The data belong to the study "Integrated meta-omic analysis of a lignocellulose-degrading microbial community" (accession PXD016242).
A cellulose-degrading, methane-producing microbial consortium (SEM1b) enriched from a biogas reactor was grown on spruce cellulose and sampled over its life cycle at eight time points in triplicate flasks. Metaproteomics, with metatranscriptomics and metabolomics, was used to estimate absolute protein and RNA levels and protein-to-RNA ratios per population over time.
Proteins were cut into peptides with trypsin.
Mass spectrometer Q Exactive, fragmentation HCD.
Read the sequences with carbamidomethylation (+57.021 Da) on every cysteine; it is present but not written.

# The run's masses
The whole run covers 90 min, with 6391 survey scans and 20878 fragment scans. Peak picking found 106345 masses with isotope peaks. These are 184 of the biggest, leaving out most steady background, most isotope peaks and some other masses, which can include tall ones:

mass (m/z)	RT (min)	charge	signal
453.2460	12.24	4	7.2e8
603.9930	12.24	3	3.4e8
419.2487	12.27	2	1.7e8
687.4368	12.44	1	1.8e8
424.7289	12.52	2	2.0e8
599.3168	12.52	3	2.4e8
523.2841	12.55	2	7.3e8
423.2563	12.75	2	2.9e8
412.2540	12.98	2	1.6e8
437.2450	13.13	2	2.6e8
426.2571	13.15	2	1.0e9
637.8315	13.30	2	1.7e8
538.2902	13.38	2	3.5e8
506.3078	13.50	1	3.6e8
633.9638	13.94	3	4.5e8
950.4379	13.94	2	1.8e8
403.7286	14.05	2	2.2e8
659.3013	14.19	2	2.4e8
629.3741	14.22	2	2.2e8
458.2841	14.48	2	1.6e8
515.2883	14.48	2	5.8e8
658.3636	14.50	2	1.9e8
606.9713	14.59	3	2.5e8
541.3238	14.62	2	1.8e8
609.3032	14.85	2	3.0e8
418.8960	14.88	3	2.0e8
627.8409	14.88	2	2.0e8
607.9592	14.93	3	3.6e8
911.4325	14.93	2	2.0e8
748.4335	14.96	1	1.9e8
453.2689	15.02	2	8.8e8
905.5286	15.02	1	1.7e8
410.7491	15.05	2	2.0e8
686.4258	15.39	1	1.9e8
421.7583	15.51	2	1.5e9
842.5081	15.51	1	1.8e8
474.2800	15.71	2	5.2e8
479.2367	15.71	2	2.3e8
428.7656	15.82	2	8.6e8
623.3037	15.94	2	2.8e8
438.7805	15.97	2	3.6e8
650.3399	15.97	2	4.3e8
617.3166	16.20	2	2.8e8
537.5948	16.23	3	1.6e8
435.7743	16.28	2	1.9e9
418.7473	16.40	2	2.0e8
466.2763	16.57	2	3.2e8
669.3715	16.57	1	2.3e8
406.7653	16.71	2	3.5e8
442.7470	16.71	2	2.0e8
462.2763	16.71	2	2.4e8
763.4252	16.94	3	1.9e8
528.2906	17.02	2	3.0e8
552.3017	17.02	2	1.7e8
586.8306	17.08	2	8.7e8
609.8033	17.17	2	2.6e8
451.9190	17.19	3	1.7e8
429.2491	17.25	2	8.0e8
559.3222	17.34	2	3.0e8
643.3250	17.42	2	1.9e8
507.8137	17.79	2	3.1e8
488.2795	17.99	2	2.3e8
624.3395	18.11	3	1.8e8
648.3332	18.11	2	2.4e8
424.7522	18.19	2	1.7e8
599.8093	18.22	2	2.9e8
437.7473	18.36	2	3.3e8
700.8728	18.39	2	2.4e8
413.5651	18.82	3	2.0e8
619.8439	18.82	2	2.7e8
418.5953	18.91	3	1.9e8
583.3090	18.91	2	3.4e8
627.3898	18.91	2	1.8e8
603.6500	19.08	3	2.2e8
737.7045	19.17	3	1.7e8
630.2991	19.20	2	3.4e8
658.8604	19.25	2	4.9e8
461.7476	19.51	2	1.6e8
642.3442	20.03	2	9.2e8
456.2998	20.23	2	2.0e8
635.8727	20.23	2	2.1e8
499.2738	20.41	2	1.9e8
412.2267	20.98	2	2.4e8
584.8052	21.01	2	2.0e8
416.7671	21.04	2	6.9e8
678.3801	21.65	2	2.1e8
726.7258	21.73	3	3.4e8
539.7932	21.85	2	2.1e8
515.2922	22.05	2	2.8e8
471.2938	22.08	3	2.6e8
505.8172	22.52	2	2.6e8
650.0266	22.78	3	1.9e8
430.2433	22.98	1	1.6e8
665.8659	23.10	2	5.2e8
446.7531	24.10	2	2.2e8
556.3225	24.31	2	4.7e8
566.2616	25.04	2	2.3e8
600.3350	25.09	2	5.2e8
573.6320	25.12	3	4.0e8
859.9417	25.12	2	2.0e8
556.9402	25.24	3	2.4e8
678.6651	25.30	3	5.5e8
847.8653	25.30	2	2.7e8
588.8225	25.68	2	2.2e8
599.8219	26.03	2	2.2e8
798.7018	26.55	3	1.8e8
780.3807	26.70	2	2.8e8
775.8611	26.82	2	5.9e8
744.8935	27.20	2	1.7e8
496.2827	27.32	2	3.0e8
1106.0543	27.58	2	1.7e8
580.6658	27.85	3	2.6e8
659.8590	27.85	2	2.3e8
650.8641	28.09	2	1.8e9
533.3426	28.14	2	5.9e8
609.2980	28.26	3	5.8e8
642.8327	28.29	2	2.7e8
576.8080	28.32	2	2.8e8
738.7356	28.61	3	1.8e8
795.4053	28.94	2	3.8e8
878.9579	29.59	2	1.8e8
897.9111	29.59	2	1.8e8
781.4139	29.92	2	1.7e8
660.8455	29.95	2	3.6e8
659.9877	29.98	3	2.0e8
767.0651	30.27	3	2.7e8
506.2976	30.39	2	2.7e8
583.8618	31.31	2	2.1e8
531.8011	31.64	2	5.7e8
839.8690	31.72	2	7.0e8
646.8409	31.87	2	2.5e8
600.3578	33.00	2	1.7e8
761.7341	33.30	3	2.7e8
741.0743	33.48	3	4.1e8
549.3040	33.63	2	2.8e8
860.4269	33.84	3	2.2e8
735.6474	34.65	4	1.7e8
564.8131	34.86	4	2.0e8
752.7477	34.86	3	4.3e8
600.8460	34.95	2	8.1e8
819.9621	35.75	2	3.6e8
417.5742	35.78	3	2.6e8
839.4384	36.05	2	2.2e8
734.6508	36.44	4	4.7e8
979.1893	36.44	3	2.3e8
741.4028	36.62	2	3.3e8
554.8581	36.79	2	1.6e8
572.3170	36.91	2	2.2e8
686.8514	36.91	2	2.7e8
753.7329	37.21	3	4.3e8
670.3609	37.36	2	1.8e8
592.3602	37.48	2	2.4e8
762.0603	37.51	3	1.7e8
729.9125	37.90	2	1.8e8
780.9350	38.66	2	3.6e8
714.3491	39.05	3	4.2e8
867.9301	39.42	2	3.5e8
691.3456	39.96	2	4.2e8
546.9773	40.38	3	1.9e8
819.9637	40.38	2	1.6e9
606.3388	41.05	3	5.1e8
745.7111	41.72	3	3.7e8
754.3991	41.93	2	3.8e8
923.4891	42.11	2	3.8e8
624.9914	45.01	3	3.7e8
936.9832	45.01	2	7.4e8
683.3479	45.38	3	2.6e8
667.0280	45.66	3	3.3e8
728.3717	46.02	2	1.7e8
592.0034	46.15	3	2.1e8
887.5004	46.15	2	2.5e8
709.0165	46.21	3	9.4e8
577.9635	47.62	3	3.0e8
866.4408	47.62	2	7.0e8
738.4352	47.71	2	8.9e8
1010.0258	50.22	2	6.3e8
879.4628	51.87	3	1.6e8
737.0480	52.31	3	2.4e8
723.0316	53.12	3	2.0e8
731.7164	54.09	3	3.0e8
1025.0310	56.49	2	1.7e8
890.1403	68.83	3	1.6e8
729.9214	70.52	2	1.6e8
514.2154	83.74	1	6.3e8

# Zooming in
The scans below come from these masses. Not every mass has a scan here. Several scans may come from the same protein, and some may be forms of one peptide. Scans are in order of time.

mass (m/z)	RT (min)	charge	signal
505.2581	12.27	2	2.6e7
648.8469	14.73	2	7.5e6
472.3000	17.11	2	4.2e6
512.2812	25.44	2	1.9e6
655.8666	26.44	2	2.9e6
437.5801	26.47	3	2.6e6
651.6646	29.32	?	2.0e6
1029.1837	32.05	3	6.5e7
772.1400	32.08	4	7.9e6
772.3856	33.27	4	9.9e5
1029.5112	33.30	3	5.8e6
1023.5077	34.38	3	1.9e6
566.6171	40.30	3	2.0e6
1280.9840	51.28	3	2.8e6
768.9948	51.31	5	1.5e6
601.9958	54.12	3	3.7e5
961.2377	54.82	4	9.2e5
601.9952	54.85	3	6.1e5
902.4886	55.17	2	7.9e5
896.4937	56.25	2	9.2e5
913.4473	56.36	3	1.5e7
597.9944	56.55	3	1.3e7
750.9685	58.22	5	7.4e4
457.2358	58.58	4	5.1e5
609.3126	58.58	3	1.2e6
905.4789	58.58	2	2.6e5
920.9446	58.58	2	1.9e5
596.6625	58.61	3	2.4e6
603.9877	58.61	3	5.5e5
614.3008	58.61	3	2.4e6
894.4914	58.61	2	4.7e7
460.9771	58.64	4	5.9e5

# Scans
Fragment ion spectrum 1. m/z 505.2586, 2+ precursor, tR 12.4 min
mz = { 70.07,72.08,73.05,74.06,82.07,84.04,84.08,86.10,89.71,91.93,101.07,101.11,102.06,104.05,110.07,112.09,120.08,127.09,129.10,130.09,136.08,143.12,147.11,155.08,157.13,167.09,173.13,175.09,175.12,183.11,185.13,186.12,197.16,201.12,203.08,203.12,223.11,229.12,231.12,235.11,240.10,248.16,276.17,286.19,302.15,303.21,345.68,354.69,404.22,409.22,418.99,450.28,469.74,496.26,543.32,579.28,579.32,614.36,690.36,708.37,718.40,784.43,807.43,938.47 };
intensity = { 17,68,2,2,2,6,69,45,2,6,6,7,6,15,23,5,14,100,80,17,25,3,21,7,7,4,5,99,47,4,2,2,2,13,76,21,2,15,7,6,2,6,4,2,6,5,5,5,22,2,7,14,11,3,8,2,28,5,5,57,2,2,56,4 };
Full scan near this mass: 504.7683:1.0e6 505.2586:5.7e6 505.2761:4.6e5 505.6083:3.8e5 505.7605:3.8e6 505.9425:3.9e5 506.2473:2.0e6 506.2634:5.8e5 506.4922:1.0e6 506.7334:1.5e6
Shortlist:
* AMVEEFKR, 99%
Marked peaks: {"y1": 175.12, "y2": 303.21, "y3": 450.28, "y4": 579.32, "y5": 708.37, "y5^2": 354.69, "y6": 807.43, "y6^2": 404.22, "y7": 938.47, "y7^2": 469.74, "b2": 203.08, "b3": 302.15, "y2-NH3": 286.19, "y5-H2O": 690.36, "y5-H2O^2": 345.68, "a2": 175.09, "p-H2O^2": 496.26, "internal VE-CO": 201.12, "internal MV-CO": 203.12, "internal VE": 229.12, "internal MV": 231.12, "internal FK": 276.17, "V immonium": 72.08, "E-H2O immonium": 84.04, "K-NH3 immonium": 84.08, "K immonium": 101.11, "E immonium": 102.06, "M immonium": 104.05, "R-NH3 immonium": 112.09, "F immonium": 120.08}

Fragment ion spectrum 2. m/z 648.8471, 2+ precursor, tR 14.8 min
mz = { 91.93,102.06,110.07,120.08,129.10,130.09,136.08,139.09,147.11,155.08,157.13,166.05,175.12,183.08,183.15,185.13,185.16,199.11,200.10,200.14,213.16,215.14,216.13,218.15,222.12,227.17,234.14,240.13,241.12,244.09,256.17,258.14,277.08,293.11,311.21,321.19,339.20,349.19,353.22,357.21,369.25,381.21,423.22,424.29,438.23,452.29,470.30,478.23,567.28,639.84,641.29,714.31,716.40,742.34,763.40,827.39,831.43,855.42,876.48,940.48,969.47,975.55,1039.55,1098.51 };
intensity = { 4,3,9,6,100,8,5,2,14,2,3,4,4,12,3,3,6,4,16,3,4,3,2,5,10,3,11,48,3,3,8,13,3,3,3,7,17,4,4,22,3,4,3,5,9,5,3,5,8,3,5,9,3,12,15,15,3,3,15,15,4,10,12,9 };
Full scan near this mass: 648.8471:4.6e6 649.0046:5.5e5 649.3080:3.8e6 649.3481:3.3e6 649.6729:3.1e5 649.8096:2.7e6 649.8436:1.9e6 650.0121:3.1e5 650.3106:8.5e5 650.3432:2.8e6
Shortlist:
* EKVILM[Oxidation]EGFSK, 99%
Marked peaks: {"y1": 147.11, "y2": 234.14, "y3": 381.21, "y4": 438.23, "y5": 567.28, "y6": 714.31, "y7": 827.39, "y8": 940.48, "y9": 1039.55, "b2": 258.14, "b3": 357.21, "b4": 470.30, "y1-H2O": 129.10, "y1-NH3": 130.09, "y2-H2O": 216.13, "y7-CH4SO": 763.40, "y8-CH4SO": 876.48, "y9-CH4SO": 975.55, "b2-H2O": 240.13, "b2-NH3": 241.12, "b3-H2O": 339.20, "b4-H2O": 452.29, "a1": 102.06, "p-H2O^2": 639.84, "internal VI-CO": 185.16, "internal VI": 213.16, "internal IL": 227.17, "internal M[Oxidation]E": 277.08, "F immonium": 120.08}
Likely co-fragmented peptide: AQENITYEMAK [z=2] - b2 200.10, y2 218.15, y3 349.19, y4 478.23, y5 641.29, y6 742.34, y7 855.42, y8 969.47, y9 1098.51

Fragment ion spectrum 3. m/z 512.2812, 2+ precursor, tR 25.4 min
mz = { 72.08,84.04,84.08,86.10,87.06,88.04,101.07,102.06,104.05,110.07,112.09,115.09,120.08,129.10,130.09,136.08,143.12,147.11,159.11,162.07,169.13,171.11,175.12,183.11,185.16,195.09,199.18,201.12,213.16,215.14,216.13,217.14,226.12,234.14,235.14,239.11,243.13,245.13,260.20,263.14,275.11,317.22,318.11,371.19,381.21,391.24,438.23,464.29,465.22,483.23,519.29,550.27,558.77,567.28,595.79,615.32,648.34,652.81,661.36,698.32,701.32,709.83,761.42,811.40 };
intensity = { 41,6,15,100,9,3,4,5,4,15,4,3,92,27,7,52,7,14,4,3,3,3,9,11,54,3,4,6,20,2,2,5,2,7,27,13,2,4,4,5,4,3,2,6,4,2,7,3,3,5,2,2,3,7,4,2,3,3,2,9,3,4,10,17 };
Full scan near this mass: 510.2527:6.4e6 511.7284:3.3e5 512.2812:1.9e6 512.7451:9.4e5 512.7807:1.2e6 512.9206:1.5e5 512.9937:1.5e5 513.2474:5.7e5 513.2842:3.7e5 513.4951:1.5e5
Relative to scan 2, this peptide measures about 273.13 Da lighter. Shared peaks include scan 2's y1, y2, y3, y4 and y5.
Shortlist:
* VILMEGFSK, 99%
Marked peaks: {"y1": 147.11, "y2": 234.14, "y3": 381.21, "y4": 438.23, "y5": 567.28, "y6": 698.32, "y7": 811.40, "b2": 213.16, "y1-H2O": 129.10, "y1-NH3": 130.09, "y2-H2O": 216.13, "a2": 185.16, "internal LM-CO": 217.14, "internal LM": 245.13, "internal MEG": 318.11, "V immonium": 72.08, "E-H2O immonium": 84.04, "K-NH3 immonium": 84.08, "L/I immonium": 86.10, "E immonium": 102.06, "M immonium": 104.05, "F immonium": 120.08}

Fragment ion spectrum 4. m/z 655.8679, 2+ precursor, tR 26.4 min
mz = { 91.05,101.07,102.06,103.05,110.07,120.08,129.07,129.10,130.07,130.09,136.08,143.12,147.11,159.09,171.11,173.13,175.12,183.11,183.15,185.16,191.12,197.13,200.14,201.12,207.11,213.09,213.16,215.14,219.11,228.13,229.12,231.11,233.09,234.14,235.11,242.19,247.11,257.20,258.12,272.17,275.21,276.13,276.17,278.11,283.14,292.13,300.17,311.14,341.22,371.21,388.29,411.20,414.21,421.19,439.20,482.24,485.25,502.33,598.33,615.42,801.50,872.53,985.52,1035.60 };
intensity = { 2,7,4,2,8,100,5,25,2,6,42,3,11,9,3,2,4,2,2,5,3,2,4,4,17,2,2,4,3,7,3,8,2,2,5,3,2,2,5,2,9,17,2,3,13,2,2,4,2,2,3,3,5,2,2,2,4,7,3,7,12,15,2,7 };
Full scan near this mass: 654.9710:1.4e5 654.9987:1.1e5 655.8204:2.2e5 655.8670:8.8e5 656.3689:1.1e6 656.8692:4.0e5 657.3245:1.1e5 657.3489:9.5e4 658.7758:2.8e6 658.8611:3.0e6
Shortlist:
* GAFYAWLNIKK, 99%
Marked peaks: {"y1": 147.11, "y2": 275.21, "y3": 388.29, "y4": 502.33, "y5": 615.42, "y6": 801.50, "y7": 872.53, "y8": 1035.60, "b2": 129.07, "b3": 276.13, "b4": 439.20, "y1-H2O": 129.10, "y1-NH3": 130.09, "y2-H2O": 257.20, "b3-H2O": 258.12, "b4-H2O": 421.19, "a2": 101.07, "a4": 411.20, "internal AF-CO": 191.12, "internal LN-CO": 200.14, "internal YA-CO": 207.11, "internal AF": 219.11, "internal LN": 228.13, "internal YA": 235.11, "internal IK": 242.19, "internal WL-CO": 272.17, "internal FY-CO": 283.14, "internal WL": 300.17, "internal FY": 311.14, "internal LNI": 341.22, "internal AWL": 371.21, "internal WLN": 414.21, "internal AWLN": 485.25, "F immonium": 120.08, "Y immonium": 136.08, "W immonium": 159.09}

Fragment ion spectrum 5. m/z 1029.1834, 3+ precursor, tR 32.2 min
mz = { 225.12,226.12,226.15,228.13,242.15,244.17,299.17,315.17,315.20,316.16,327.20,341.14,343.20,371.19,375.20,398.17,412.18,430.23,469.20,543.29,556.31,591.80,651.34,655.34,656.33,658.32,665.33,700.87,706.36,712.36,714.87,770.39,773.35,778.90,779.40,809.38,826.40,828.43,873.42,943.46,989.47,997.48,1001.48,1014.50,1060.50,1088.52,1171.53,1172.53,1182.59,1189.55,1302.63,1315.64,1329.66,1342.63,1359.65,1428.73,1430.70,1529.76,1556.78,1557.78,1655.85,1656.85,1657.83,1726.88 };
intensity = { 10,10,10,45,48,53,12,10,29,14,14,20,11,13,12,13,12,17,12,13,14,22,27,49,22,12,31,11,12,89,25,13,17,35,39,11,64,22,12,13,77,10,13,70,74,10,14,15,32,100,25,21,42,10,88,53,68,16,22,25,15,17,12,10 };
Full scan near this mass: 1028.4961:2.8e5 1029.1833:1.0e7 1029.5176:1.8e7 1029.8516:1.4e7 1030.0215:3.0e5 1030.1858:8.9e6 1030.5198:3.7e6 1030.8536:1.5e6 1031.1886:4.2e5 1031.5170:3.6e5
Shortlist:
* LQTNVYSHAPAFVQVAGIEAYNGPQDAPK, 99%
Marked peaks: {"y2": 244.17, "y3": 315.20, "y4": 430.23, "y6": 655.34, "y7": 712.36, "y8": 826.40, "y9": 989.47, "y10": 1060.50, "y11": 1189.55, "y12": 1302.63, "y13": 1359.65, "y14": 1430.70, "y15": 1529.76, "b2": 242.15, "b3": 343.20, "b5": 556.31, "b8": 943.46, "b9": 1014.50, "b11": 1182.59, "b11^2": 591.80, "b12": 1329.66, "b12^2": 665.33, "b13": 1428.73, "b13^2": 714.87, "b14": 1556.78, "b14^2": 778.90, "b15": 1655.85, "b15^2": 828.43, "b16": 1726.88, "y2-H2O": 226.15, "y8-NH3": 809.38, "y11-H2O": 1171.53, "y11-NH3": 1172.53, "y13-NH3": 1342.63, "b2-NH3": 225.12, "b9-NH3": 997.48, "b12-H2O^2": 656.33, "b14-NH3^2": 770.39, "internal PQ": 226.12, "internal VQ": 228.13, "internal QVA": 299.17, "internal TNV": 315.17, "internal PAF": 316.16, "internal VQV": 327.20, "internal PQD": 341.14, "internal AGIE": 371.19, "internal FVQ": 375.20, "internal GPQD": 398.17, "internal PQDA": 412.18, "internal PAFVQ": 543.29, "b14^2+i": 779.40, "b14+i": 1557.78, "b15+i": 1656.85}

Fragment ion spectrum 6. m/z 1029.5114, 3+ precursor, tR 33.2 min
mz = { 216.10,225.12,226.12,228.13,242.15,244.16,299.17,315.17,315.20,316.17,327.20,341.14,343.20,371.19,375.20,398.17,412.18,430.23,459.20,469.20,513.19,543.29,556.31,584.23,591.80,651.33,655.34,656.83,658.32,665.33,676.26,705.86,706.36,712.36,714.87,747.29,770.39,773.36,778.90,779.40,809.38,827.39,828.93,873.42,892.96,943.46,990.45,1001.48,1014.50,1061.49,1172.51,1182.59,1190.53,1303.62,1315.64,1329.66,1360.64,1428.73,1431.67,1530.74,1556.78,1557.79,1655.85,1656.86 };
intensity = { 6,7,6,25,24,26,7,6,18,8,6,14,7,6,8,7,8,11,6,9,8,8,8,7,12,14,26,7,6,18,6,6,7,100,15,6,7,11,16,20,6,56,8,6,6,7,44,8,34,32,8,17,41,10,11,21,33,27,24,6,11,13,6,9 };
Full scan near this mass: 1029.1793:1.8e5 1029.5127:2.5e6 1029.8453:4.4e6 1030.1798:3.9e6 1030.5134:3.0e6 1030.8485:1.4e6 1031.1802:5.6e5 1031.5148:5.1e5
Compared with scan 5, the neutral mass is about 0.98 Da heavier. The peaks in common include that scan's b14, b14^2, b15, y2, y3, y4, y6 and y7. Shifted by that mass: scan 5's y8 to 827.39, y9 to 990.45, y10 to 1061.49, y11 to 1190.53, y12 to 1303.62.
Shortlist:
* LQTNVYSHAPAFVQVAGIEAYN[Deamidated]GPQDAPK, 99%
Marked peaks: {"y2": 244.16, "y3": 315.20, "y4": 430.23, "y6": 655.34, "y7": 712.36, "y8": 827.39, "y9": 990.45, "y10": 1061.49, "y11": 1190.53, "y12": 1303.62, "y13": 1360.64, "y14": 1431.67, "y15": 1530.74, "y25^2": 1315.64, "b2": 242.15, "b3": 343.20, "b5": 556.31, "b8": 943.46, "b9": 1014.50, "b11": 1182.59, "b11^2": 591.80, "b12": 1329.66, "b12^2": 665.33, "b13": 1428.73, "b13^2": 714.87, "b14": 1556.78, "b14^2": 778.90, "b15": 1655.85, "y8-H2O": 809.38, "y11-H2O": 1172.51, "b2-NH3": 225.12, "b12-NH3^2": 656.83, "b13-H2O^2": 705.86, "b14-NH3^2": 770.39, "internal TN": 216.10, "internal PQ": 226.12, "internal VQ": 228.13, "internal QVA": 299.17, "internal TNV": 315.17, "internal PAF": 316.17, "internal VQV": 327.20, "internal PQD": 341.14, "internal AGIE": 371.19, "internal FVQ": 375.20, "internal N[Deamidated]GPQ": 398.17, "internal PQDA": 412.18, "internal YSHA": 459.20, "internal PAFVQ": 543.29, "b13-H2O^2+i": 706.36, "b14^2+i": 779.40, "b14+i": 1557.79, "b15+i": 1656.86}

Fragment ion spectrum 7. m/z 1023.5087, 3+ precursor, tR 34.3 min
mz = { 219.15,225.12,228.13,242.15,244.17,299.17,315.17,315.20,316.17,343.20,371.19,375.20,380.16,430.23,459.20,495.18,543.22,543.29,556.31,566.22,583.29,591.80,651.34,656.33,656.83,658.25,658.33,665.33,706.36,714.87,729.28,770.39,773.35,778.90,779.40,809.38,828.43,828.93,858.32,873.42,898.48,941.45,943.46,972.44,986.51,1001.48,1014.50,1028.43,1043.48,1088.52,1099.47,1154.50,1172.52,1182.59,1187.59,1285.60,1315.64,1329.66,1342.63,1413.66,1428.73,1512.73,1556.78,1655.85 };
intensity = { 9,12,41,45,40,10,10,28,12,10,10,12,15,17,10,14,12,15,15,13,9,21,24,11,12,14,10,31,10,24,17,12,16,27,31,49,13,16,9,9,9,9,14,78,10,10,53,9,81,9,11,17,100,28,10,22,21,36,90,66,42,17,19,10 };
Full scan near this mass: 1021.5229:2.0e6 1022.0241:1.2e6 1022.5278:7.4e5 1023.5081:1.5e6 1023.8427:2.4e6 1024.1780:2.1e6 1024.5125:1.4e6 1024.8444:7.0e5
Shortlist:
* LQTNVYSHAPAFVQVAGIEAYN[Ammonia-loss]GPQDAPK, 45%
* LQTNVYSHAPAFVQVAGIEAYNGPQ[Ammonia-loss]DAPK, 30%
Too few site-determining ions to place the modification firmly.
Marked peaks, assuming the first: {"y2": 244.17, "y3": 315.20, "y4": 430.23, "y8": 809.38, "y9": 972.44, "y10": 1043.48, "y11": 1172.52, "y12": 1285.60, "y13": 1342.63, "y14": 1413.66, "y15": 1512.73, "b2": 242.15, "b3": 343.20, "b5": 556.31, "b8": 943.46, "b9": 1014.50, "b11": 1182.59, "b11^2": 591.80, "b12": 1329.66, "b12^2": 665.33, "b13": 1428.73, "b13^2": 714.87, "b14": 1556.78, "b14^2": 778.90, "b15": 1655.85, "b15^2": 828.43, "y11-H2O": 1154.50, "b2-NH3": 225.12, "b11-NH3^2": 583.29, "b12-H2O^2": 656.33, "b12-NH3^2": 656.83, "b14-NH3^2": 770.39, "a9": 986.51, "internal VQ": 228.13, "internal QVA": 299.17, "internal TNV": 315.17, "internal PAF": 316.17, "internal AGIE": 371.19, "internal FVQ": 375.20, "internal N[Ammonia-loss]GPQ": 380.16, "internal YSHA": 459.20, "internal PAFVQ": 543.29, "b14^2+i": 779.40, "b15^2+i": 828.93}

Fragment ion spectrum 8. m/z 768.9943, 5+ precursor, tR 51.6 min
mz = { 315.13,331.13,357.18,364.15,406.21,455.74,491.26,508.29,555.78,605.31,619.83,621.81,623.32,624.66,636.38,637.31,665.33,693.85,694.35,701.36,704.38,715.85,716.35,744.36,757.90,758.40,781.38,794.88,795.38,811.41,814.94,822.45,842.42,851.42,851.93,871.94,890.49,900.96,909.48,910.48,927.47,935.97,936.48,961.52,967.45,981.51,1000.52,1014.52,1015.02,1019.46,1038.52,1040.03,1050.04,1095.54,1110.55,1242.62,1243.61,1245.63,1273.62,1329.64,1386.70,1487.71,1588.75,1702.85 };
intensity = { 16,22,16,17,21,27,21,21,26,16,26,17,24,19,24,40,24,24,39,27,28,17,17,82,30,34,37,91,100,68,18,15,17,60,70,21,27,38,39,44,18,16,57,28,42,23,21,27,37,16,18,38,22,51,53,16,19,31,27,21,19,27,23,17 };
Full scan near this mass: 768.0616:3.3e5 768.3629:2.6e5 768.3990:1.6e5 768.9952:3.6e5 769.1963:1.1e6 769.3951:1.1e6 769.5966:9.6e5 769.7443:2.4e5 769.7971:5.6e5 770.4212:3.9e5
Shortlist: no reliable match

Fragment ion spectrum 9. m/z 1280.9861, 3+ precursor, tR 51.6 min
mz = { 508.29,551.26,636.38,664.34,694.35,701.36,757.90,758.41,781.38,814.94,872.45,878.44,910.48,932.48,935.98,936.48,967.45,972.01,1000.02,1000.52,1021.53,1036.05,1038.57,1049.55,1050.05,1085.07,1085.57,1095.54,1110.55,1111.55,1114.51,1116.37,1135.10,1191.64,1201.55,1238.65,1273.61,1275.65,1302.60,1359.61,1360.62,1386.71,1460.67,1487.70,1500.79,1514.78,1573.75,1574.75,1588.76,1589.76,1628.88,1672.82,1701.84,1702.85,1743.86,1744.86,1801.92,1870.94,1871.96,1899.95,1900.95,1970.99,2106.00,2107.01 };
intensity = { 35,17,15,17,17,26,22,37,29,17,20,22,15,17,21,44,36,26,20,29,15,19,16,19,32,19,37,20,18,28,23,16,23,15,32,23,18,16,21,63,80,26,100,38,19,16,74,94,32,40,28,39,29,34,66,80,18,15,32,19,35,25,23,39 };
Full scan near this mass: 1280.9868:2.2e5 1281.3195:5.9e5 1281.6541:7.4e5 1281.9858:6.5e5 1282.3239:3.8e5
Shortlist:
* KLNRPSNEVAEYLLNEAGVAVLTGTSFGESGEGYLR, 99%
Marked peaks: {"y4": 508.29, "y6": 694.35, "y7": 781.38, "y9": 967.45, "y10": 1114.51, "y11": 1201.55, "y12": 1302.60, "y13": 1359.61, "y14": 1460.67, "y15": 1573.75, "y16": 1672.82, "y17": 1743.86, "y19": 1899.95, "y20": 1970.99, "b9": 1038.57, "b11": 1238.65, "b12^2": 701.36, "b13": 1514.78, "b13^2": 757.90, "b16": 1870.94, "b16^2": 935.98, "b18^2": 1000.02, "b19^2": 1049.55, "b20^2": 1085.07, "b13^2+i": 758.41, "b16^2+i": 936.48, "b18^2+i": 1000.52, "b19^2+i": 1050.05, "b20^2+i": 1085.57, "y13+i": 1360.62, "y15+i": 1574.75, "y17+i": 1744.86, "b16+i": 1871.96, "y19+i": 1900.95}

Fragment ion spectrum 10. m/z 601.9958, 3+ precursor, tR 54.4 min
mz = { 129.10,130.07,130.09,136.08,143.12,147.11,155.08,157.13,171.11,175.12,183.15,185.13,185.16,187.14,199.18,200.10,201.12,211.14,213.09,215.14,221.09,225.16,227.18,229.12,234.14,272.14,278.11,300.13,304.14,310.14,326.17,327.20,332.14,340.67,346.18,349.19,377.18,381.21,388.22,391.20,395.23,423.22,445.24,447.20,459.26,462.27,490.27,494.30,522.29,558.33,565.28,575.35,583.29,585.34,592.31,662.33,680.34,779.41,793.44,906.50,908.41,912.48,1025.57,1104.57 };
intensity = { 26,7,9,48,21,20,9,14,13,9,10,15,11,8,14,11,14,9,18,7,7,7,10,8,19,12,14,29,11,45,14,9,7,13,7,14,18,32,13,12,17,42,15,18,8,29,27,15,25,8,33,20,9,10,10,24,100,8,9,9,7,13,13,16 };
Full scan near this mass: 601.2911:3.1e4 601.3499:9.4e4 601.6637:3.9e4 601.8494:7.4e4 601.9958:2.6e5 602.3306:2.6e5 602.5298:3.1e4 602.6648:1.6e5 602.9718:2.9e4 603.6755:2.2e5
Shortlist:
* LGYGVLPPDLVPW[Oxidation]FSK, 75%
Marked peaks: {"y1": 147.11, "y2": 234.14, "y3": 381.21, "y4": 583.29, "y5": 680.34, "y5^2": 340.67, "y6": 779.41, "y9": 1104.57, "b2": 171.11, "b4": 391.20, "b5": 490.27, "b9": 912.48, "b10": 1025.57, "y1-H2O": 129.10, "y1-NH3": 130.09, "y4-H2O": 565.28, "y5-H2O": 662.33, "y10-H2O^2": 592.31, "b6-H2O": 585.34, "a2": 143.12, "a5": 462.27, "internal LP-CO": 183.15, "internal DL-CO": 201.12, "internal LP": 211.14, "internal PD": 213.09, "internal GY": 221.09, "internal DL": 229.12, "internal PW[Oxidation]-CO": 272.14, "internal GYG": 278.11, "internal PW[Oxidation]": 300.13, "internal PPD": 310.14, "internal PDL": 326.17, "internal GYGV": 377.18, "internal LPPD": 423.22, "internal PW[Oxidation]F": 447.20, "internal PPDLV": 522.29, "Y immonium": 136.08}

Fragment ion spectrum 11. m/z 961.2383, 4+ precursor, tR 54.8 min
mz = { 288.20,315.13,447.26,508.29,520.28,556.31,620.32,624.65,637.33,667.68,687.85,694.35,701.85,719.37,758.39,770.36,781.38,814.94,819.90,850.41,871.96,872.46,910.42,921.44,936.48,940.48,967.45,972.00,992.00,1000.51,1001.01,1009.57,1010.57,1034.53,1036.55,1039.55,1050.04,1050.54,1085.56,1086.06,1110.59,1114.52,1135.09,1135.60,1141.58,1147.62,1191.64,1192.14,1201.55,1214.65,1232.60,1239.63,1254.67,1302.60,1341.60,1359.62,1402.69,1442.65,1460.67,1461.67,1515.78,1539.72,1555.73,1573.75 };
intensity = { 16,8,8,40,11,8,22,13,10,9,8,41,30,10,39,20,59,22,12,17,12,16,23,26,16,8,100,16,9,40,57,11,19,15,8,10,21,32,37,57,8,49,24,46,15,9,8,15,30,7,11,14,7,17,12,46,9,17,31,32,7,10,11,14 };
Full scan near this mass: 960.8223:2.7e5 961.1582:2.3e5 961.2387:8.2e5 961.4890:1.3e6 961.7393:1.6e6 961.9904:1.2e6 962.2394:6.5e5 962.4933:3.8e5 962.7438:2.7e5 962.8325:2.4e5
Shortlist:
* KLNRPSN[Deamidated]EVAEYLLNEAGVAVLTGTSFGESGEGYLR, 50%
* KLN[Deamidated]RPSNEVAEYLLNEAGVAVLTGTSFGESGEGYLR, 45%
Too few site-determining ions to place the modification firmly.
Marked peaks, assuming the first: {"y2": 288.20, "y4": 508.29, "y5": 637.33, "y6": 694.35, "y7": 781.38, "y8": 910.42, "y9": 967.45, "y10": 1114.52, "y11": 1201.55, "y12": 1302.60, "y13": 1359.62, "y14": 1460.67, "y15": 1573.75, "b8": 940.48, "b9": 1039.55, "b9^2": 520.28, "b10": 1110.59, "b11": 1239.63, "b11^2": 620.32, "b12": 1402.69, "b12^2": 701.85, "b13": 1515.78, "b13^2": 758.39, "b14^2": 814.94, "b15^2": 871.96, "b16^2": 936.48, "b16^3": 624.65, "b17^2": 972.00, "b18^2": 1000.51, "b19^2": 1050.04, "b20^2": 1085.56, "b21^2": 1135.09, "b22^2": 1191.64, "y13-H2O": 1341.60, "y14-H2O": 1442.65, "y15-H2O": 1555.73, "b18-NH3^2": 992.00, "internal NEA": 315.13, "b15^2+i": 872.46, "b18^2+i": 1001.01, "b19^2+i": 1050.54, "b20^2+i": 1086.06, "b21^2+i": 1135.60, "b22^2+i": 1192.14, "y14+i": 1461.67}

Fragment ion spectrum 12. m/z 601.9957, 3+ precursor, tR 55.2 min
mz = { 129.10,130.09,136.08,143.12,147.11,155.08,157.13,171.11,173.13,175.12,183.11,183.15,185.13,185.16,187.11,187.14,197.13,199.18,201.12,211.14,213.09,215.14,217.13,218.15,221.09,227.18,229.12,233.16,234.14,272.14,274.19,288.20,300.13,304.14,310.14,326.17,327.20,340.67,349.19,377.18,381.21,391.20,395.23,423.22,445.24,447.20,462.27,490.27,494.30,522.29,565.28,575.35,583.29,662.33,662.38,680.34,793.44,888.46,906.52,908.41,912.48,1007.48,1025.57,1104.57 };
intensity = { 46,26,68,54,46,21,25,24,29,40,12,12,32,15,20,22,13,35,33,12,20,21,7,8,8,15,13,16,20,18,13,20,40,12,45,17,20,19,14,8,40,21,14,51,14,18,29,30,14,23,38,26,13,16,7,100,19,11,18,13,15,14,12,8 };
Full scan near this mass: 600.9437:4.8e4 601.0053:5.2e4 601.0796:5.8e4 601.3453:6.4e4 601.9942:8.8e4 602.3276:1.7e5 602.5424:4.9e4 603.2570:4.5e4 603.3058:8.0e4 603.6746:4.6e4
Shortlist:
* LGYGVLPPDLVPW[Oxidation]FSK, 75%
Marked peaks: {"y1": 147.11, "y2": 234.14, "y3": 381.21, "y4": 583.29, "y5": 680.34, "y5^2": 340.67, "y9": 1104.57, "b2": 171.11, "b4": 391.20, "b5": 490.27, "b9": 912.48, "b10": 1025.57, "y1-H2O": 129.10, "y1-NH3": 130.09, "y4-H2O": 565.28, "y5-H2O": 662.33, "a2": 143.12, "a5": 462.27, "internal PPD": 310.14, "internal PDL": 326.17, "internal GYGV": 377.18, "internal LPPD": 423.22, "internal PW[Oxidation]F": 447.20, "internal PPDLV": 522.29, "Y immonium": 136.08}

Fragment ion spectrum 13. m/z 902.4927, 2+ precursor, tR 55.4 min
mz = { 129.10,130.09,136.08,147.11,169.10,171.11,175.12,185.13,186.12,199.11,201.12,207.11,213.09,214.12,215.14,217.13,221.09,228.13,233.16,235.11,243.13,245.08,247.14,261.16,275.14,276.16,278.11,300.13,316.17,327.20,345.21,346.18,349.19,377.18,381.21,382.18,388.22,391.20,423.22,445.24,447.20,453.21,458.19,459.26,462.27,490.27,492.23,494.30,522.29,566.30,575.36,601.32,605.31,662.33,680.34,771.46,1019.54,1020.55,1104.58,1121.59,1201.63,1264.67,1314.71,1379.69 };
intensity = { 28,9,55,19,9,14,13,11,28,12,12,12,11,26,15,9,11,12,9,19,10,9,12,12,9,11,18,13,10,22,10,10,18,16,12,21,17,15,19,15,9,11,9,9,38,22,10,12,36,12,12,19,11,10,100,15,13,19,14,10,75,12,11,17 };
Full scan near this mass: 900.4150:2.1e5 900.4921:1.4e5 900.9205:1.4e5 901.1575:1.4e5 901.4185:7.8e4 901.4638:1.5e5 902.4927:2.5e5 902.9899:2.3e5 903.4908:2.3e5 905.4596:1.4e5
Shortlist:
* LGYGVLPPDLVPW[Oxidation]FSK, 70%
* LGYGVLPPDLVP[Oxidation]WFSK, 5%
Too few site-determining ions to place the modification firmly.
Marked peaks, assuming the first: {"y1": 147.11, "y3": 381.21, "y5": 680.34, "y9": 1104.58, "y10": 1201.63, "y10^2": 601.32, "y11": 1314.71, "b2": 171.11, "b4": 391.20, "b5": 490.27, "y1-H2O": 129.10, "y1-NH3": 130.09, "y5-H2O": 662.33, "b3-H2O": 316.17, "a5": 462.27, "internal GYG": 278.11, "internal GYGV": 377.18, "internal LPPD": 423.22, "internal PW[Oxidation]F": 447.20, "internal PPDLV": 522.29, "Y immonium": 136.08}

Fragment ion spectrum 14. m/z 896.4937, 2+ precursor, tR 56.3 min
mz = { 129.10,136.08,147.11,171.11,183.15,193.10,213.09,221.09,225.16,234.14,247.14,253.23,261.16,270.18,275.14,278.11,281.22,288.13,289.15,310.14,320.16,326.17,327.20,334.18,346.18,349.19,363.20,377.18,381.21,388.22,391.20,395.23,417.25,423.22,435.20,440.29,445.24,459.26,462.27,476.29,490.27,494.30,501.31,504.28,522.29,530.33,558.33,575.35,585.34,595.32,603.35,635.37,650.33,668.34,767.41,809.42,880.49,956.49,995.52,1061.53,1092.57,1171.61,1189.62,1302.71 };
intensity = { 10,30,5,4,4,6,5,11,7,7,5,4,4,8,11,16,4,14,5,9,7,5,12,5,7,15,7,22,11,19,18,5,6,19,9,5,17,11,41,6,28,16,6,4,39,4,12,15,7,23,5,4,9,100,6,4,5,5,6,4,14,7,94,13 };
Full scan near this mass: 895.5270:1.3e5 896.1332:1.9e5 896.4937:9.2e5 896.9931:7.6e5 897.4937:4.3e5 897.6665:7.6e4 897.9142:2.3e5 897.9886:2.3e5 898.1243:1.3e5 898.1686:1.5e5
Shortlist:
* LGYGVLPPDLVPW[Trp->Kynurenin]FSK, 90%
Marked peaks: {"y1": 147.11, "y2": 234.14, "y3": 381.21, "y5": 668.34, "y6": 767.41, "y7": 880.49, "y8": 995.52, "y9": 1092.57, "y10": 1189.62, "y10^2": 595.32, "y11": 1302.71, "b2": 171.11, "b3": 334.18, "b4": 391.20, "b5": 490.27, "b6": 603.35, "y1-H2O": 129.10, "y3-H2O": 363.20, "y5-H2O": 650.33, "y10-H2O": 1171.61, "b6-H2O": 585.34, "a5": 462.27, "a6": 575.35, "internal GY-CO": 193.10, "internal PD": 213.09, "internal GY": 221.09, "internal GVL": 270.18, "internal GYG": 278.11, "internal PW[Trp->Kynurenin]": 288.13, "internal PPD": 310.14, "internal YGV": 320.16, "internal PDL": 326.17, "internal GYGV": 377.18, "internal LPPD": 423.22, "internal PW[Trp->Kynurenin]F": 435.20, "internal PPDLV": 522.29, "Y immonium": 136.08}

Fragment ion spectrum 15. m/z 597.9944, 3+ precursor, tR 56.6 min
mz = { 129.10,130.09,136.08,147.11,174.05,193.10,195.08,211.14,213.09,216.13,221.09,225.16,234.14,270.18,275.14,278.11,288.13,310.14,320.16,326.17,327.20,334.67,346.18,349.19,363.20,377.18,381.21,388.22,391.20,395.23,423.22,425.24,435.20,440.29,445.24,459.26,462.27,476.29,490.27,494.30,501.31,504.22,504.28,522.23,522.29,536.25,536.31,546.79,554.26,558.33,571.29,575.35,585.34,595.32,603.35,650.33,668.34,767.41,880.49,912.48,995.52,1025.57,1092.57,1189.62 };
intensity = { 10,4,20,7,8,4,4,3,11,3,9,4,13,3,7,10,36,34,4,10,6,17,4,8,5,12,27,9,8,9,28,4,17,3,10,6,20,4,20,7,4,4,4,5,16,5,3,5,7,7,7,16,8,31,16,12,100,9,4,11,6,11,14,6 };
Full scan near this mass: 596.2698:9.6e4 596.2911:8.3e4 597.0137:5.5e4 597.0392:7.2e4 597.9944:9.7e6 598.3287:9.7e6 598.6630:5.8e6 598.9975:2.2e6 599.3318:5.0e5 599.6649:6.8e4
The same neutral mass as scan 14, in a different charge state and at about the same time. Shared peaks include that scan's y3, y5, y6, y7, y8, y9, y10 and y10^2.
Shortlist:
* LGYGVLPPDLVPW[Trp->Kynurenin]FSK, 90%
Marked peaks: {"y1": 147.11, "y2": 234.14, "y3": 381.21, "y4": 571.29, "y5": 668.34, "y5^2": 334.67, "y6": 767.41, "y7": 880.49, "y8": 995.52, "y9": 1092.57, "y9^2": 546.79, "y10": 1189.62, "y10^2": 595.32, "b4": 391.20, "b5": 490.27, "b6": 603.35, "b9": 912.48, "b10": 1025.57, "y1-H2O": 129.10, "y1-NH3": 130.09, "y2-H2O": 216.13, "y3-H2O": 363.20, "y4-NH3": 554.26, "y5-H2O": 650.33, "b6-H2O": 585.34, "a5": 462.27, "a6": 575.35, "internal GY-CO": 193.10, "internal LP": 211.14, "internal PD": 213.09, "internal GY": 221.09, "internal GVL": 270.18, "internal GYG": 278.11, "internal PW[Trp->Kynurenin]": 288.13, "internal PPD": 310.14, "internal YGV": 320.16, "internal PDL": 326.17, "internal GYGV": 377.18, "internal LPPD": 423.22, "internal PDLV": 425.24, "internal PW[Trp->Kynurenin]F": 435.20, "internal PW[Trp->Kynurenin]FS": 522.23, "internal PPDLV": 522.29, "Y immonium": 136.08}

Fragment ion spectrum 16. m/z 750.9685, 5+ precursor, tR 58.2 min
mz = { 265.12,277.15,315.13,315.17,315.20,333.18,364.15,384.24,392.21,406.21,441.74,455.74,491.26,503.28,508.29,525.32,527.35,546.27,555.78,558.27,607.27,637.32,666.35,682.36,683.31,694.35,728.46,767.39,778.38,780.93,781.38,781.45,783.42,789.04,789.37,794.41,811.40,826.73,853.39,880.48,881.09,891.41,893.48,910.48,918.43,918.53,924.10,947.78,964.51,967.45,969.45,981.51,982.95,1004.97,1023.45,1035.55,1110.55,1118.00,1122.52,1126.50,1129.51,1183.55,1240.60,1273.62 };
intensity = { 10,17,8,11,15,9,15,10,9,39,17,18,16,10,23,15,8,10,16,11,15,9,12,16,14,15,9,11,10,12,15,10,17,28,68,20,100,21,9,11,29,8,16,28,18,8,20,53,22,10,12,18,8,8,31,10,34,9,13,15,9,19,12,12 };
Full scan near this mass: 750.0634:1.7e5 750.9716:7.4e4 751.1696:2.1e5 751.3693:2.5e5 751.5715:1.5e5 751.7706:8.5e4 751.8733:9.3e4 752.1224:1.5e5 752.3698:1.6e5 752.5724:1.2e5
Shortlist:
* LNRPSNEVAEYLLNEAGVAVLTGTSFGESGEGYLR and a potassium ion in place of a proton (+37.956 Da), position not fixed by the fragments, 40%
Marked peaks: {"y4": 508.29, "y6": 694.35, "y7": 781.38, "y17^2": 891.41, "y19^2": 969.45, "y20^2": 1004.97, "y22^2": 1126.50, "b3": 384.24, "b6": 682.36, "b7": 811.40, "b7^2": 406.21, "b8": 910.48, "b8^2": 455.74, "b9": 981.51, "b9^2": 491.26, "b10": 1110.55, "b10^2": 555.78, "b11": 1273.62, "b11^2": 637.32, "y22-NH3^2": 1118.00, "a7": 783.42, "internal NEA": 315.13, "internal AEY": 364.15}

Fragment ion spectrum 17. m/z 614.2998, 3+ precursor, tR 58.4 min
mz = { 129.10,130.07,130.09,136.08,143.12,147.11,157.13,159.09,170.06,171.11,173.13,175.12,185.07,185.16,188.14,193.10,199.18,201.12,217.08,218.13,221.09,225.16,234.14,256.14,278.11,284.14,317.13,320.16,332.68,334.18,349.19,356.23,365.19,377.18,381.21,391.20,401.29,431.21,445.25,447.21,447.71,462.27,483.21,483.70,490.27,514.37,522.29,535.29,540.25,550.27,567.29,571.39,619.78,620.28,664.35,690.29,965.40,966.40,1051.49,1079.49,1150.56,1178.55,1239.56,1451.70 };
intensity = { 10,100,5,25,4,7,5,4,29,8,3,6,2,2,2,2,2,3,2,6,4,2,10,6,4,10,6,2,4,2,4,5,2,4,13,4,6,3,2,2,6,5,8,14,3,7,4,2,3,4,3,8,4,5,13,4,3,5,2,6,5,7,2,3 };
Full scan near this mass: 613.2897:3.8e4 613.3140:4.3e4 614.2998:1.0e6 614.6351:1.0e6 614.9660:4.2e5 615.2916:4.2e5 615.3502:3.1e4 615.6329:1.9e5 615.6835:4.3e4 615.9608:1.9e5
Compared with scan 14, the neutral mass is about 48.90 Da heavier. The peaks in common include scan 14's b2, b3, b4, b5, y1, y2 and y3. Shifted by that mass, divided by the ion's charge: scan 14's y10^2 to 619.78.
Shortlist:
* LGYGVLPPDLVPWFSK + an iron(III) ion in place of three protons (+52.911 Da) (site open), 90%
Marked peaks: {"y1": 147.11, "y2": 234.14, "y3": 381.21, "y4": 567.29, "y5": 664.35, "y5^2": 332.68, "y10^2": 619.78, "b2": 171.11, "b3": 334.18, "b4": 391.20, "b5": 490.27, "y1-H2O": 129.10, "y1-NH3": 130.09, "y4-NH3": 550.27, "a2": 143.12, "a5": 462.27, "internal GYG": 278.11, "internal YGV": 320.16, "internal GYGV": 377.18, "internal PWF": 431.21, "Y immonium": 136.08, "W immonium": 159.09, "y10^2+i": 620.28}

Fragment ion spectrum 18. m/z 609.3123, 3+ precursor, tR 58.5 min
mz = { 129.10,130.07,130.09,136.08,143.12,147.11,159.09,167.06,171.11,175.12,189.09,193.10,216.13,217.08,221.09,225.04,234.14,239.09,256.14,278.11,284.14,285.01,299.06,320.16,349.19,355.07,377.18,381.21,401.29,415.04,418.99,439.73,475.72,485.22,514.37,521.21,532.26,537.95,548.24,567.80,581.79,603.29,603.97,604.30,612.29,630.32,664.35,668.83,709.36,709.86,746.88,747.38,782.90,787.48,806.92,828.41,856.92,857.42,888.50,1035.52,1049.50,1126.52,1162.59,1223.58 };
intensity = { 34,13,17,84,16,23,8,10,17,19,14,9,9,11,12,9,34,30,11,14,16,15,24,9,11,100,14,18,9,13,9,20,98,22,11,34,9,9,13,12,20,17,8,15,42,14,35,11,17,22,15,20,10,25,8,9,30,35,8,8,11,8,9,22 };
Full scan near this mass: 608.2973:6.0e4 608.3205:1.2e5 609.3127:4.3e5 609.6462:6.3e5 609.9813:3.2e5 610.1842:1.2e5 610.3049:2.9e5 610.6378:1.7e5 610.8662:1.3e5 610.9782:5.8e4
Against scan 17, the neutral mass is about 14.96 Da lighter. Shared peaks include that scan's b2, y1, y2, y3 and y5. Moved by the same mass, divided by the ion's charge: that scan's y10^2 to 612.29.
Shortlist:
* LGYGVLPPDLVPWFSK with a calcium ion in place of two protons (+37.947 Da) (unlocalised), 90%
Marked peaks: {"y1": 147.11, "y2": 234.14, "y3": 381.21, "y5": 664.35, "y9": 1126.52, "y10": 1223.58, "y10^2": 612.29, "y11^2": 668.83, "y13^2": 746.88, "y14^2": 828.41, "y15^2": 856.92, "b2": 171.11, "b11": 1162.59, "y1-H2O": 129.10, "y1-NH3": 130.09, "y2-H2O": 216.13, "y10-H2O^2": 603.29, "y12-H2O^2": 709.36, "a2": 143.12, "internal GYG": 278.11, "internal YGV": 320.16, "internal GYGV": 377.18, "Y immonium": 136.08, "W immonium": 159.09, "y12-H2O^2+i": 709.86, "y13^2+i": 747.38, "y15^2+i": 857.42}

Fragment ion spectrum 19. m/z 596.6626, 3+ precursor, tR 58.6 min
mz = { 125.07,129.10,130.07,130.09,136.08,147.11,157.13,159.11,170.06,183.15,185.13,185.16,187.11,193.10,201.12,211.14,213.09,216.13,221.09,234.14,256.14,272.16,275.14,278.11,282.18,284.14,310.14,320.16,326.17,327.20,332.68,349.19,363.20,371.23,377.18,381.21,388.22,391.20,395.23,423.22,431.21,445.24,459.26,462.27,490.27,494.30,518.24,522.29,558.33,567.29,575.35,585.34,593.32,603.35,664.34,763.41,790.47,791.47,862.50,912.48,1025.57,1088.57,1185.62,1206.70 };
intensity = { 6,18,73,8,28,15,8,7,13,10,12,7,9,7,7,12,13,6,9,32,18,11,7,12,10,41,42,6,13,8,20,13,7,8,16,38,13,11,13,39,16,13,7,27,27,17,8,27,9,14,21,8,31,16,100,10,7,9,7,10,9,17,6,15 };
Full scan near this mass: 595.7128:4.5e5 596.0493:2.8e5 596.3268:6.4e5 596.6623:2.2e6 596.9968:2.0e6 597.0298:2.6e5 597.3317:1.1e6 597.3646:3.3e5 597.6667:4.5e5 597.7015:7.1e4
Against scan 15, the neutral mass is about 4.00 Da lighter. The peaks in common include that scan's b4, b5, b6, b9, b10, y1, y2 and y3. Shifted by that mass, divided by the ion's charge: scan 15's y4 to 567.29, y5 to 664.34, y5^2 to 332.68, y6 to 763.41, y9 to 1088.57.
Shortlist:
* LGYGVLPPDLVPWFSK, 99%
Marked peaks: {"y1": 147.11, "y2": 234.14, "y3": 381.21, "y4": 567.29, "y5": 664.34, "y5^2": 332.68, "y6": 763.41, "y9": 1088.57, "y10": 1185.62, "y10^2": 593.32, "b4": 391.20, "b5": 490.27, "b6": 603.35, "b9": 912.48, "b10": 1025.57, "y1-H2O": 129.10, "y1-NH3": 130.09, "y2-H2O": 216.13, "y3-H2O": 363.20, "b6-H2O": 585.34, "a5": 462.27, "a6": 575.35, "internal GYG": 278.11, "internal PPD": 310.14, "internal YGV": 320.16, "internal PDL": 326.17, "internal GYGV": 377.18, "internal LPPD": 423.22, "internal PWF": 431.21, "internal PWFS": 518.24, "internal PPDLV": 522.29, "Y immonium": 136.08}

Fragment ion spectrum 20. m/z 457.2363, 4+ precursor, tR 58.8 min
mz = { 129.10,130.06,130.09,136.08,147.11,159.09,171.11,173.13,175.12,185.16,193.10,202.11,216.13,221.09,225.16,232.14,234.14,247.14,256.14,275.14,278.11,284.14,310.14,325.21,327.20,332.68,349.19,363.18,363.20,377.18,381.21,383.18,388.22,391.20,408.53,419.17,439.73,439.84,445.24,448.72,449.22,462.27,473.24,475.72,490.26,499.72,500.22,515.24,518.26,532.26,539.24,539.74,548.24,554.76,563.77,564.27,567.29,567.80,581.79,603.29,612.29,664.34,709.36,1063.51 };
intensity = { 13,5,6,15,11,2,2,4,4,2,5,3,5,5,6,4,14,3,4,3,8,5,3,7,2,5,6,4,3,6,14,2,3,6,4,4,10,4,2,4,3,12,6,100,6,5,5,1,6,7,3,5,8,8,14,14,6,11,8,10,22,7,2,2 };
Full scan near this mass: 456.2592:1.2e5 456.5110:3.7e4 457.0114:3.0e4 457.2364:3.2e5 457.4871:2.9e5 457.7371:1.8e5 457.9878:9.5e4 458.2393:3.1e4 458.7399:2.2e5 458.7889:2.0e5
The same neutral mass as scan 18, in a different charge state and at about the same time. The peaks in common include that scan's b2, y1, y2, y3, y5 and y10^2.
Shortlist:
* LGYGVLPPDLVPWFSK with a calcium ion in place of two protons (+37.947 Da) (unlocalised), 90%
Marked peaks: {"y1": 147.11, "y2": 234.14, "y3": 381.21, "y4": 567.29, "y5": 664.34, "y5^2": 332.68, "y8^2": 515.24, "y9^2": 563.77, "y10^2": 612.29, "b2": 171.11, "b4": 391.20, "b5": 490.26, "b10": 1063.51, "y1-H2O": 129.10, "y1-NH3": 130.09, "y2-H2O": 216.13, "y3-H2O": 363.20, "y9-H2O^2": 554.76, "y10-H2O^2": 603.29, "y12-H2O^2": 709.36, "a5": 462.27, "internal GYG": 278.11, "internal GYGV": 377.18, "Y immonium": 136.08, "W immonium": 159.09, "y9^2+i": 564.27}

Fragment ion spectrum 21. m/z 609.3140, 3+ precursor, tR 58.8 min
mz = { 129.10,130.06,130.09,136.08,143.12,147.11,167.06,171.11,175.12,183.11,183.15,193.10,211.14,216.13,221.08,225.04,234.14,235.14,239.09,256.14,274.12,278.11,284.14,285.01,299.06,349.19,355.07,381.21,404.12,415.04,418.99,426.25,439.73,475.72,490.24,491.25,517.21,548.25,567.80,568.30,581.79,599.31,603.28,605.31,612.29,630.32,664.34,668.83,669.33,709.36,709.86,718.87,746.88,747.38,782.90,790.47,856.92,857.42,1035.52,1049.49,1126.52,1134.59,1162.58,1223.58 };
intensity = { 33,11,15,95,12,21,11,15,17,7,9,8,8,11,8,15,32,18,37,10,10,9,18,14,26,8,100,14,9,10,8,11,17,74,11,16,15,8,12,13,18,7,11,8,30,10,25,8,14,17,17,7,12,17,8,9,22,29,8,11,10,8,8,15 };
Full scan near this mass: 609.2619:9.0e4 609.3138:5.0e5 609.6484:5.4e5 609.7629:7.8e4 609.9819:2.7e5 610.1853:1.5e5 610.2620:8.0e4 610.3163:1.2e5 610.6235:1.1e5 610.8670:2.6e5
Against scan 19, the neutral mass is about 37.95 Da heavier. Recurring here: scan 19's y1, y2, y3 and y5. Moved by the same mass, divided by the ion's charge: scan 19's y9 to 1126.52, y10 to 1223.58, y10^2 to 612.29.
Shortlist:
* LGYGVLPPDLVPWFSK plus a potassium ion in place of a proton (+37.956 Da), site not determined, 90%
Marked peaks: {"y1": 147.11, "y2": 234.14, "y3": 381.21, "y5": 664.34, "y9": 1126.52, "y10": 1223.58, "y10^2": 612.29, "y11^2": 668.83, "y13^2": 746.88, "y15^2": 856.92, "b2": 171.11, "b11": 1162.58, "y1-H2O": 129.10, "y1-NH3": 130.09, "y2-H2O": 216.13, "y10-H2O^2": 603.28, "y12-H2O^2": 709.36, "y12-NH3^2": 709.86, "a2": 143.12, "a11": 1134.59, "internal GYG": 278.11, "Y immonium": 136.08, "y13^2+i": 747.38, "y15^2+i": 857.42}

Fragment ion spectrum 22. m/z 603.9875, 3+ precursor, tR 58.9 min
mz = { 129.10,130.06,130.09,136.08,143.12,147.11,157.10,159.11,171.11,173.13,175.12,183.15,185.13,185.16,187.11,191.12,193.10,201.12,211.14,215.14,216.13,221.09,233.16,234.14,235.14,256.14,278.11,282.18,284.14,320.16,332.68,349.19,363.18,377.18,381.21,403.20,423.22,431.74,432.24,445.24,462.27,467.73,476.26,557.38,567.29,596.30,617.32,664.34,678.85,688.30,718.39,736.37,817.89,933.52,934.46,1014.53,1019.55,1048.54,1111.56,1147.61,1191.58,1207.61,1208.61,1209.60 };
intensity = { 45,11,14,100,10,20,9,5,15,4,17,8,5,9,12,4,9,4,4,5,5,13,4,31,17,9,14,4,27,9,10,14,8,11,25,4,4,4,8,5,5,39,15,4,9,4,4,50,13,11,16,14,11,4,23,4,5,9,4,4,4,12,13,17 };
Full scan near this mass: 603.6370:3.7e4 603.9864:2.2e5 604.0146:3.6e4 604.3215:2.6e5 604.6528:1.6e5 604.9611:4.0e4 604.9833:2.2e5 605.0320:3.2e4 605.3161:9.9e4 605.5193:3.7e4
Against scan 19, the neutral mass is about 21.97 Da heavier. Recurring here: scan 19's y1, y2, y3, y4, y5 and y5^2. Moved by the same mass: scan 19's b9 to 934.46, y10 to 1207.61.
Shortlist:
* LGYGVLPPDLVPWFSK with a sodium ion in place of a proton (+21.982 Da); the site is not settled, 90%
Marked peaks: {"y1": 147.11, "y2": 234.14, "y3": 381.21, "y4": 567.29, "y5": 664.34, "y5^2": 332.68, "y10": 1207.61, "b2": 171.11, "b9": 934.46, "y1-H2O": 129.10, "y1-NH3": 130.09, "y2-H2O": 216.13, "a2": 143.12, "internal GYG": 278.11, "internal YGV": 320.16, "internal GYGV": 377.18, "Y immonium": 136.08, "y10+i": 1208.61, "y10+2i": 1209.60}

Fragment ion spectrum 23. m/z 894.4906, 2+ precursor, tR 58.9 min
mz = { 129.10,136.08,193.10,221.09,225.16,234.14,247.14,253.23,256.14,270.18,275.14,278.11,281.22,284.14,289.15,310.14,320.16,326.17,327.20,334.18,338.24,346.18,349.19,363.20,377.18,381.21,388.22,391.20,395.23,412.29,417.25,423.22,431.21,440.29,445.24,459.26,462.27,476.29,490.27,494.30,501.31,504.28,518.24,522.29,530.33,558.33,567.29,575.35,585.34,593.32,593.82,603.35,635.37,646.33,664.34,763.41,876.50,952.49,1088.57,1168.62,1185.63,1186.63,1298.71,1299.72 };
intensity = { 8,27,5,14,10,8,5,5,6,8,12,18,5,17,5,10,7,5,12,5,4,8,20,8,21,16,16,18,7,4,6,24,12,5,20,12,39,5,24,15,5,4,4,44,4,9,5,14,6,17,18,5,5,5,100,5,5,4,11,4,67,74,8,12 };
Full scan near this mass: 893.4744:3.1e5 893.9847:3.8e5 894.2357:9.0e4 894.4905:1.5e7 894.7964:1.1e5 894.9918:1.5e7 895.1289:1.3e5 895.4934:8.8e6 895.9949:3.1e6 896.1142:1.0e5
Same neutral mass as scan 19, in a different charge state and at about the same time. Shared peaks include that scan's y2, y3, y4, y5, y6, y9, y10 and y10^2.
Shortlist:
* LGYGVLPPDLVPWFSK, 99%
Marked peaks: {"y2": 234.14, "y3": 381.21, "y4": 567.29, "y5": 664.34, "y6": 763.41, "y7": 876.50, "y9": 1088.57, "y10": 1185.63, "y10^2": 593.32, "y11": 1298.71, "b3": 334.18, "b4": 391.20, "b5": 490.27, "b6": 603.35, "y1-H2O": 129.10, "y3-H2O": 363.20, "y5-H2O": 646.33, "b6-H2O": 585.34, "a5": 462.27, "a6": 575.35, "internal GVL": 270.18, "internal GYG": 278.11, "internal PPD": 310.14, "internal YGV": 320.16, "internal PDL": 326.17, "internal GYGV": 377.18, "internal LPPD": 423.22, "internal PWF": 431.21, "internal PWFS": 518.24, "internal PPDLV": 522.29, "Y immonium": 136.08, "y10^2+i": 593.82, "y10+i": 1186.63, "y11+i": 1299.72}

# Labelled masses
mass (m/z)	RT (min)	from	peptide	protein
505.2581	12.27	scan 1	AMVEEFKR	Aminotransferase (B5Y9Q5)
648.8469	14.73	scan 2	EKVILM[Oxidation]EGFSK	Aminotransferase (B5Y9Q5)
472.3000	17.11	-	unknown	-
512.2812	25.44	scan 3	VILMEGFSK	Aminotransferase (B5Y9Q5)
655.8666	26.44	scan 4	GAFYAWLNIKK	Aminotransferase (B5Y9Q5)
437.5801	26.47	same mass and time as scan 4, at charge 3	GAFYAWLNIKK	Aminotransferase (B5Y9Q5)
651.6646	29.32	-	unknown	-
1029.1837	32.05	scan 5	LQTNVYSHAPAFVQVAGIEAYNGPQDAPK	Aminotransferase (B5Y9Q5)
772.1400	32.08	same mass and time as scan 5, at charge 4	LQTNVYSHAPAFVQVAGIEAYNGPQDAPK	Aminotransferase (B5Y9Q5)
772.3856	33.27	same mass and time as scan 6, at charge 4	LQTNVYSHAPAFVQVAGIEAYN[Deamidated]GPQDAPK	Aminotransferase (B5Y9Q5)
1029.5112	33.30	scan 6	LQTNVYSHAPAFVQVAGIEAYN[Deamidated]GPQDAPK	Aminotransferase (B5Y9Q5)
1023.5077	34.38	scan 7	LQTNVYSHAPAFVQVAGIEAYN[Ammonia-loss]GPQDAPK (only a guess)	Aminotransferase (B5Y9Q5), if the peptide is right
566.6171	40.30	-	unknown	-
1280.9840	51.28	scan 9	KLNRPSNEVAEYLLNEAGVAVLTGTSFGESGEGYLR	Aminotransferase (B5Y9Q5)
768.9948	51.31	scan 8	unknown	-
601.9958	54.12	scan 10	LGYGVLPPDLVPW[Oxidation]FSK (uncertain)	Aminotransferase (B5Y9Q5), if the peptide is right
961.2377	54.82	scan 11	KLNRPSN[Deamidated]EVAEYLLNEAGVAVLTGTSFGESGEGYLR (site uncertain)	Aminotransferase (B5Y9Q5)
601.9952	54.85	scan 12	LGYGVLPPDLVPW[Oxidation]FSK (uncertain)	Aminotransferase (B5Y9Q5), if the peptide is right
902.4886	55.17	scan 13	LGYGVLPPDLVPW[Oxidation]FSK (uncertain)	Aminotransferase (B5Y9Q5), if the peptide is right
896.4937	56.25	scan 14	LGYGVLPPDLVPW[Trp->Kynurenin]FSK	Aminotransferase (B5Y9Q5)
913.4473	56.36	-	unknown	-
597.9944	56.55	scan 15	LGYGVLPPDLVPW[Trp->Kynurenin]FSK	Aminotransferase (B5Y9Q5)
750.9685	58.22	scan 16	LNRPSNEVAEYLLNEAGVAVLTGTSFGESGEGYLR with a potassium ion in place of a proton (+37.956 Da); the site is not settled (only a guess)	Aminotransferase (B5Y9Q5), if the peptide is right
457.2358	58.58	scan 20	LGYGVLPPDLVPWFSK with a calcium ion in place of two protons (+37.947 Da) (unlocalised)	Aminotransferase (B5Y9Q5)
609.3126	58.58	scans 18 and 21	LGYGVLPPDLVPWFSK, carrying a calcium ion in place of two protons (+37.947 Da) at an undetermined site	Aminotransferase (B5Y9Q5)
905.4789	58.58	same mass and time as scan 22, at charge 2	LGYGVLPPDLVPWFSK with a sodium ion in place of a proton (+21.982 Da) (unlocalised)	Aminotransferase (B5Y9Q5)
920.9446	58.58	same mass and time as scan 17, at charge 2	LGYGVLPPDLVPWFSK + an iron(III) ion in place of three protons (+52.911 Da) (site open)	Aminotransferase (B5Y9Q5)
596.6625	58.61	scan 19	LGYGVLPPDLVPWFSK	Aminotransferase (B5Y9Q5)
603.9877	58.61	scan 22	LGYGVLPPDLVPWFSK with a sodium ion in place of a proton (+21.982 Da); the site is not settled	Aminotransferase (B5Y9Q5)
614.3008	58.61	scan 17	LGYGVLPPDLVPWFSK, carrying an iron(III) ion in place of three protons (+52.911 Da) at an undetermined site	Aminotransferase (B5Y9Q5)
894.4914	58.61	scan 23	LGYGVLPPDLVPWFSK	Aminotransferase (B5Y9Q5)
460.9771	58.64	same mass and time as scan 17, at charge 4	LGYGVLPPDLVPWFSK plus an iron(III) ion in place of three protons (+52.911 Da), site not determined	Aminotransferase (B5Y9Q5)

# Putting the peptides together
- Scans 1, 2, 3, 4, 5, 6, 9, 11, 14, 15, 17, 18, 19, 20, 21, 22 and 23: 7 peptides of Aminotransferase (COPRO5265_1194, B5Y9Q5, Coprothermobacter proteolyticus). These scans cover residues 227-237, 246-298 and 320-365 of its 391 residues. Scans 7, 10, 12, 13 and 16 may belong here too.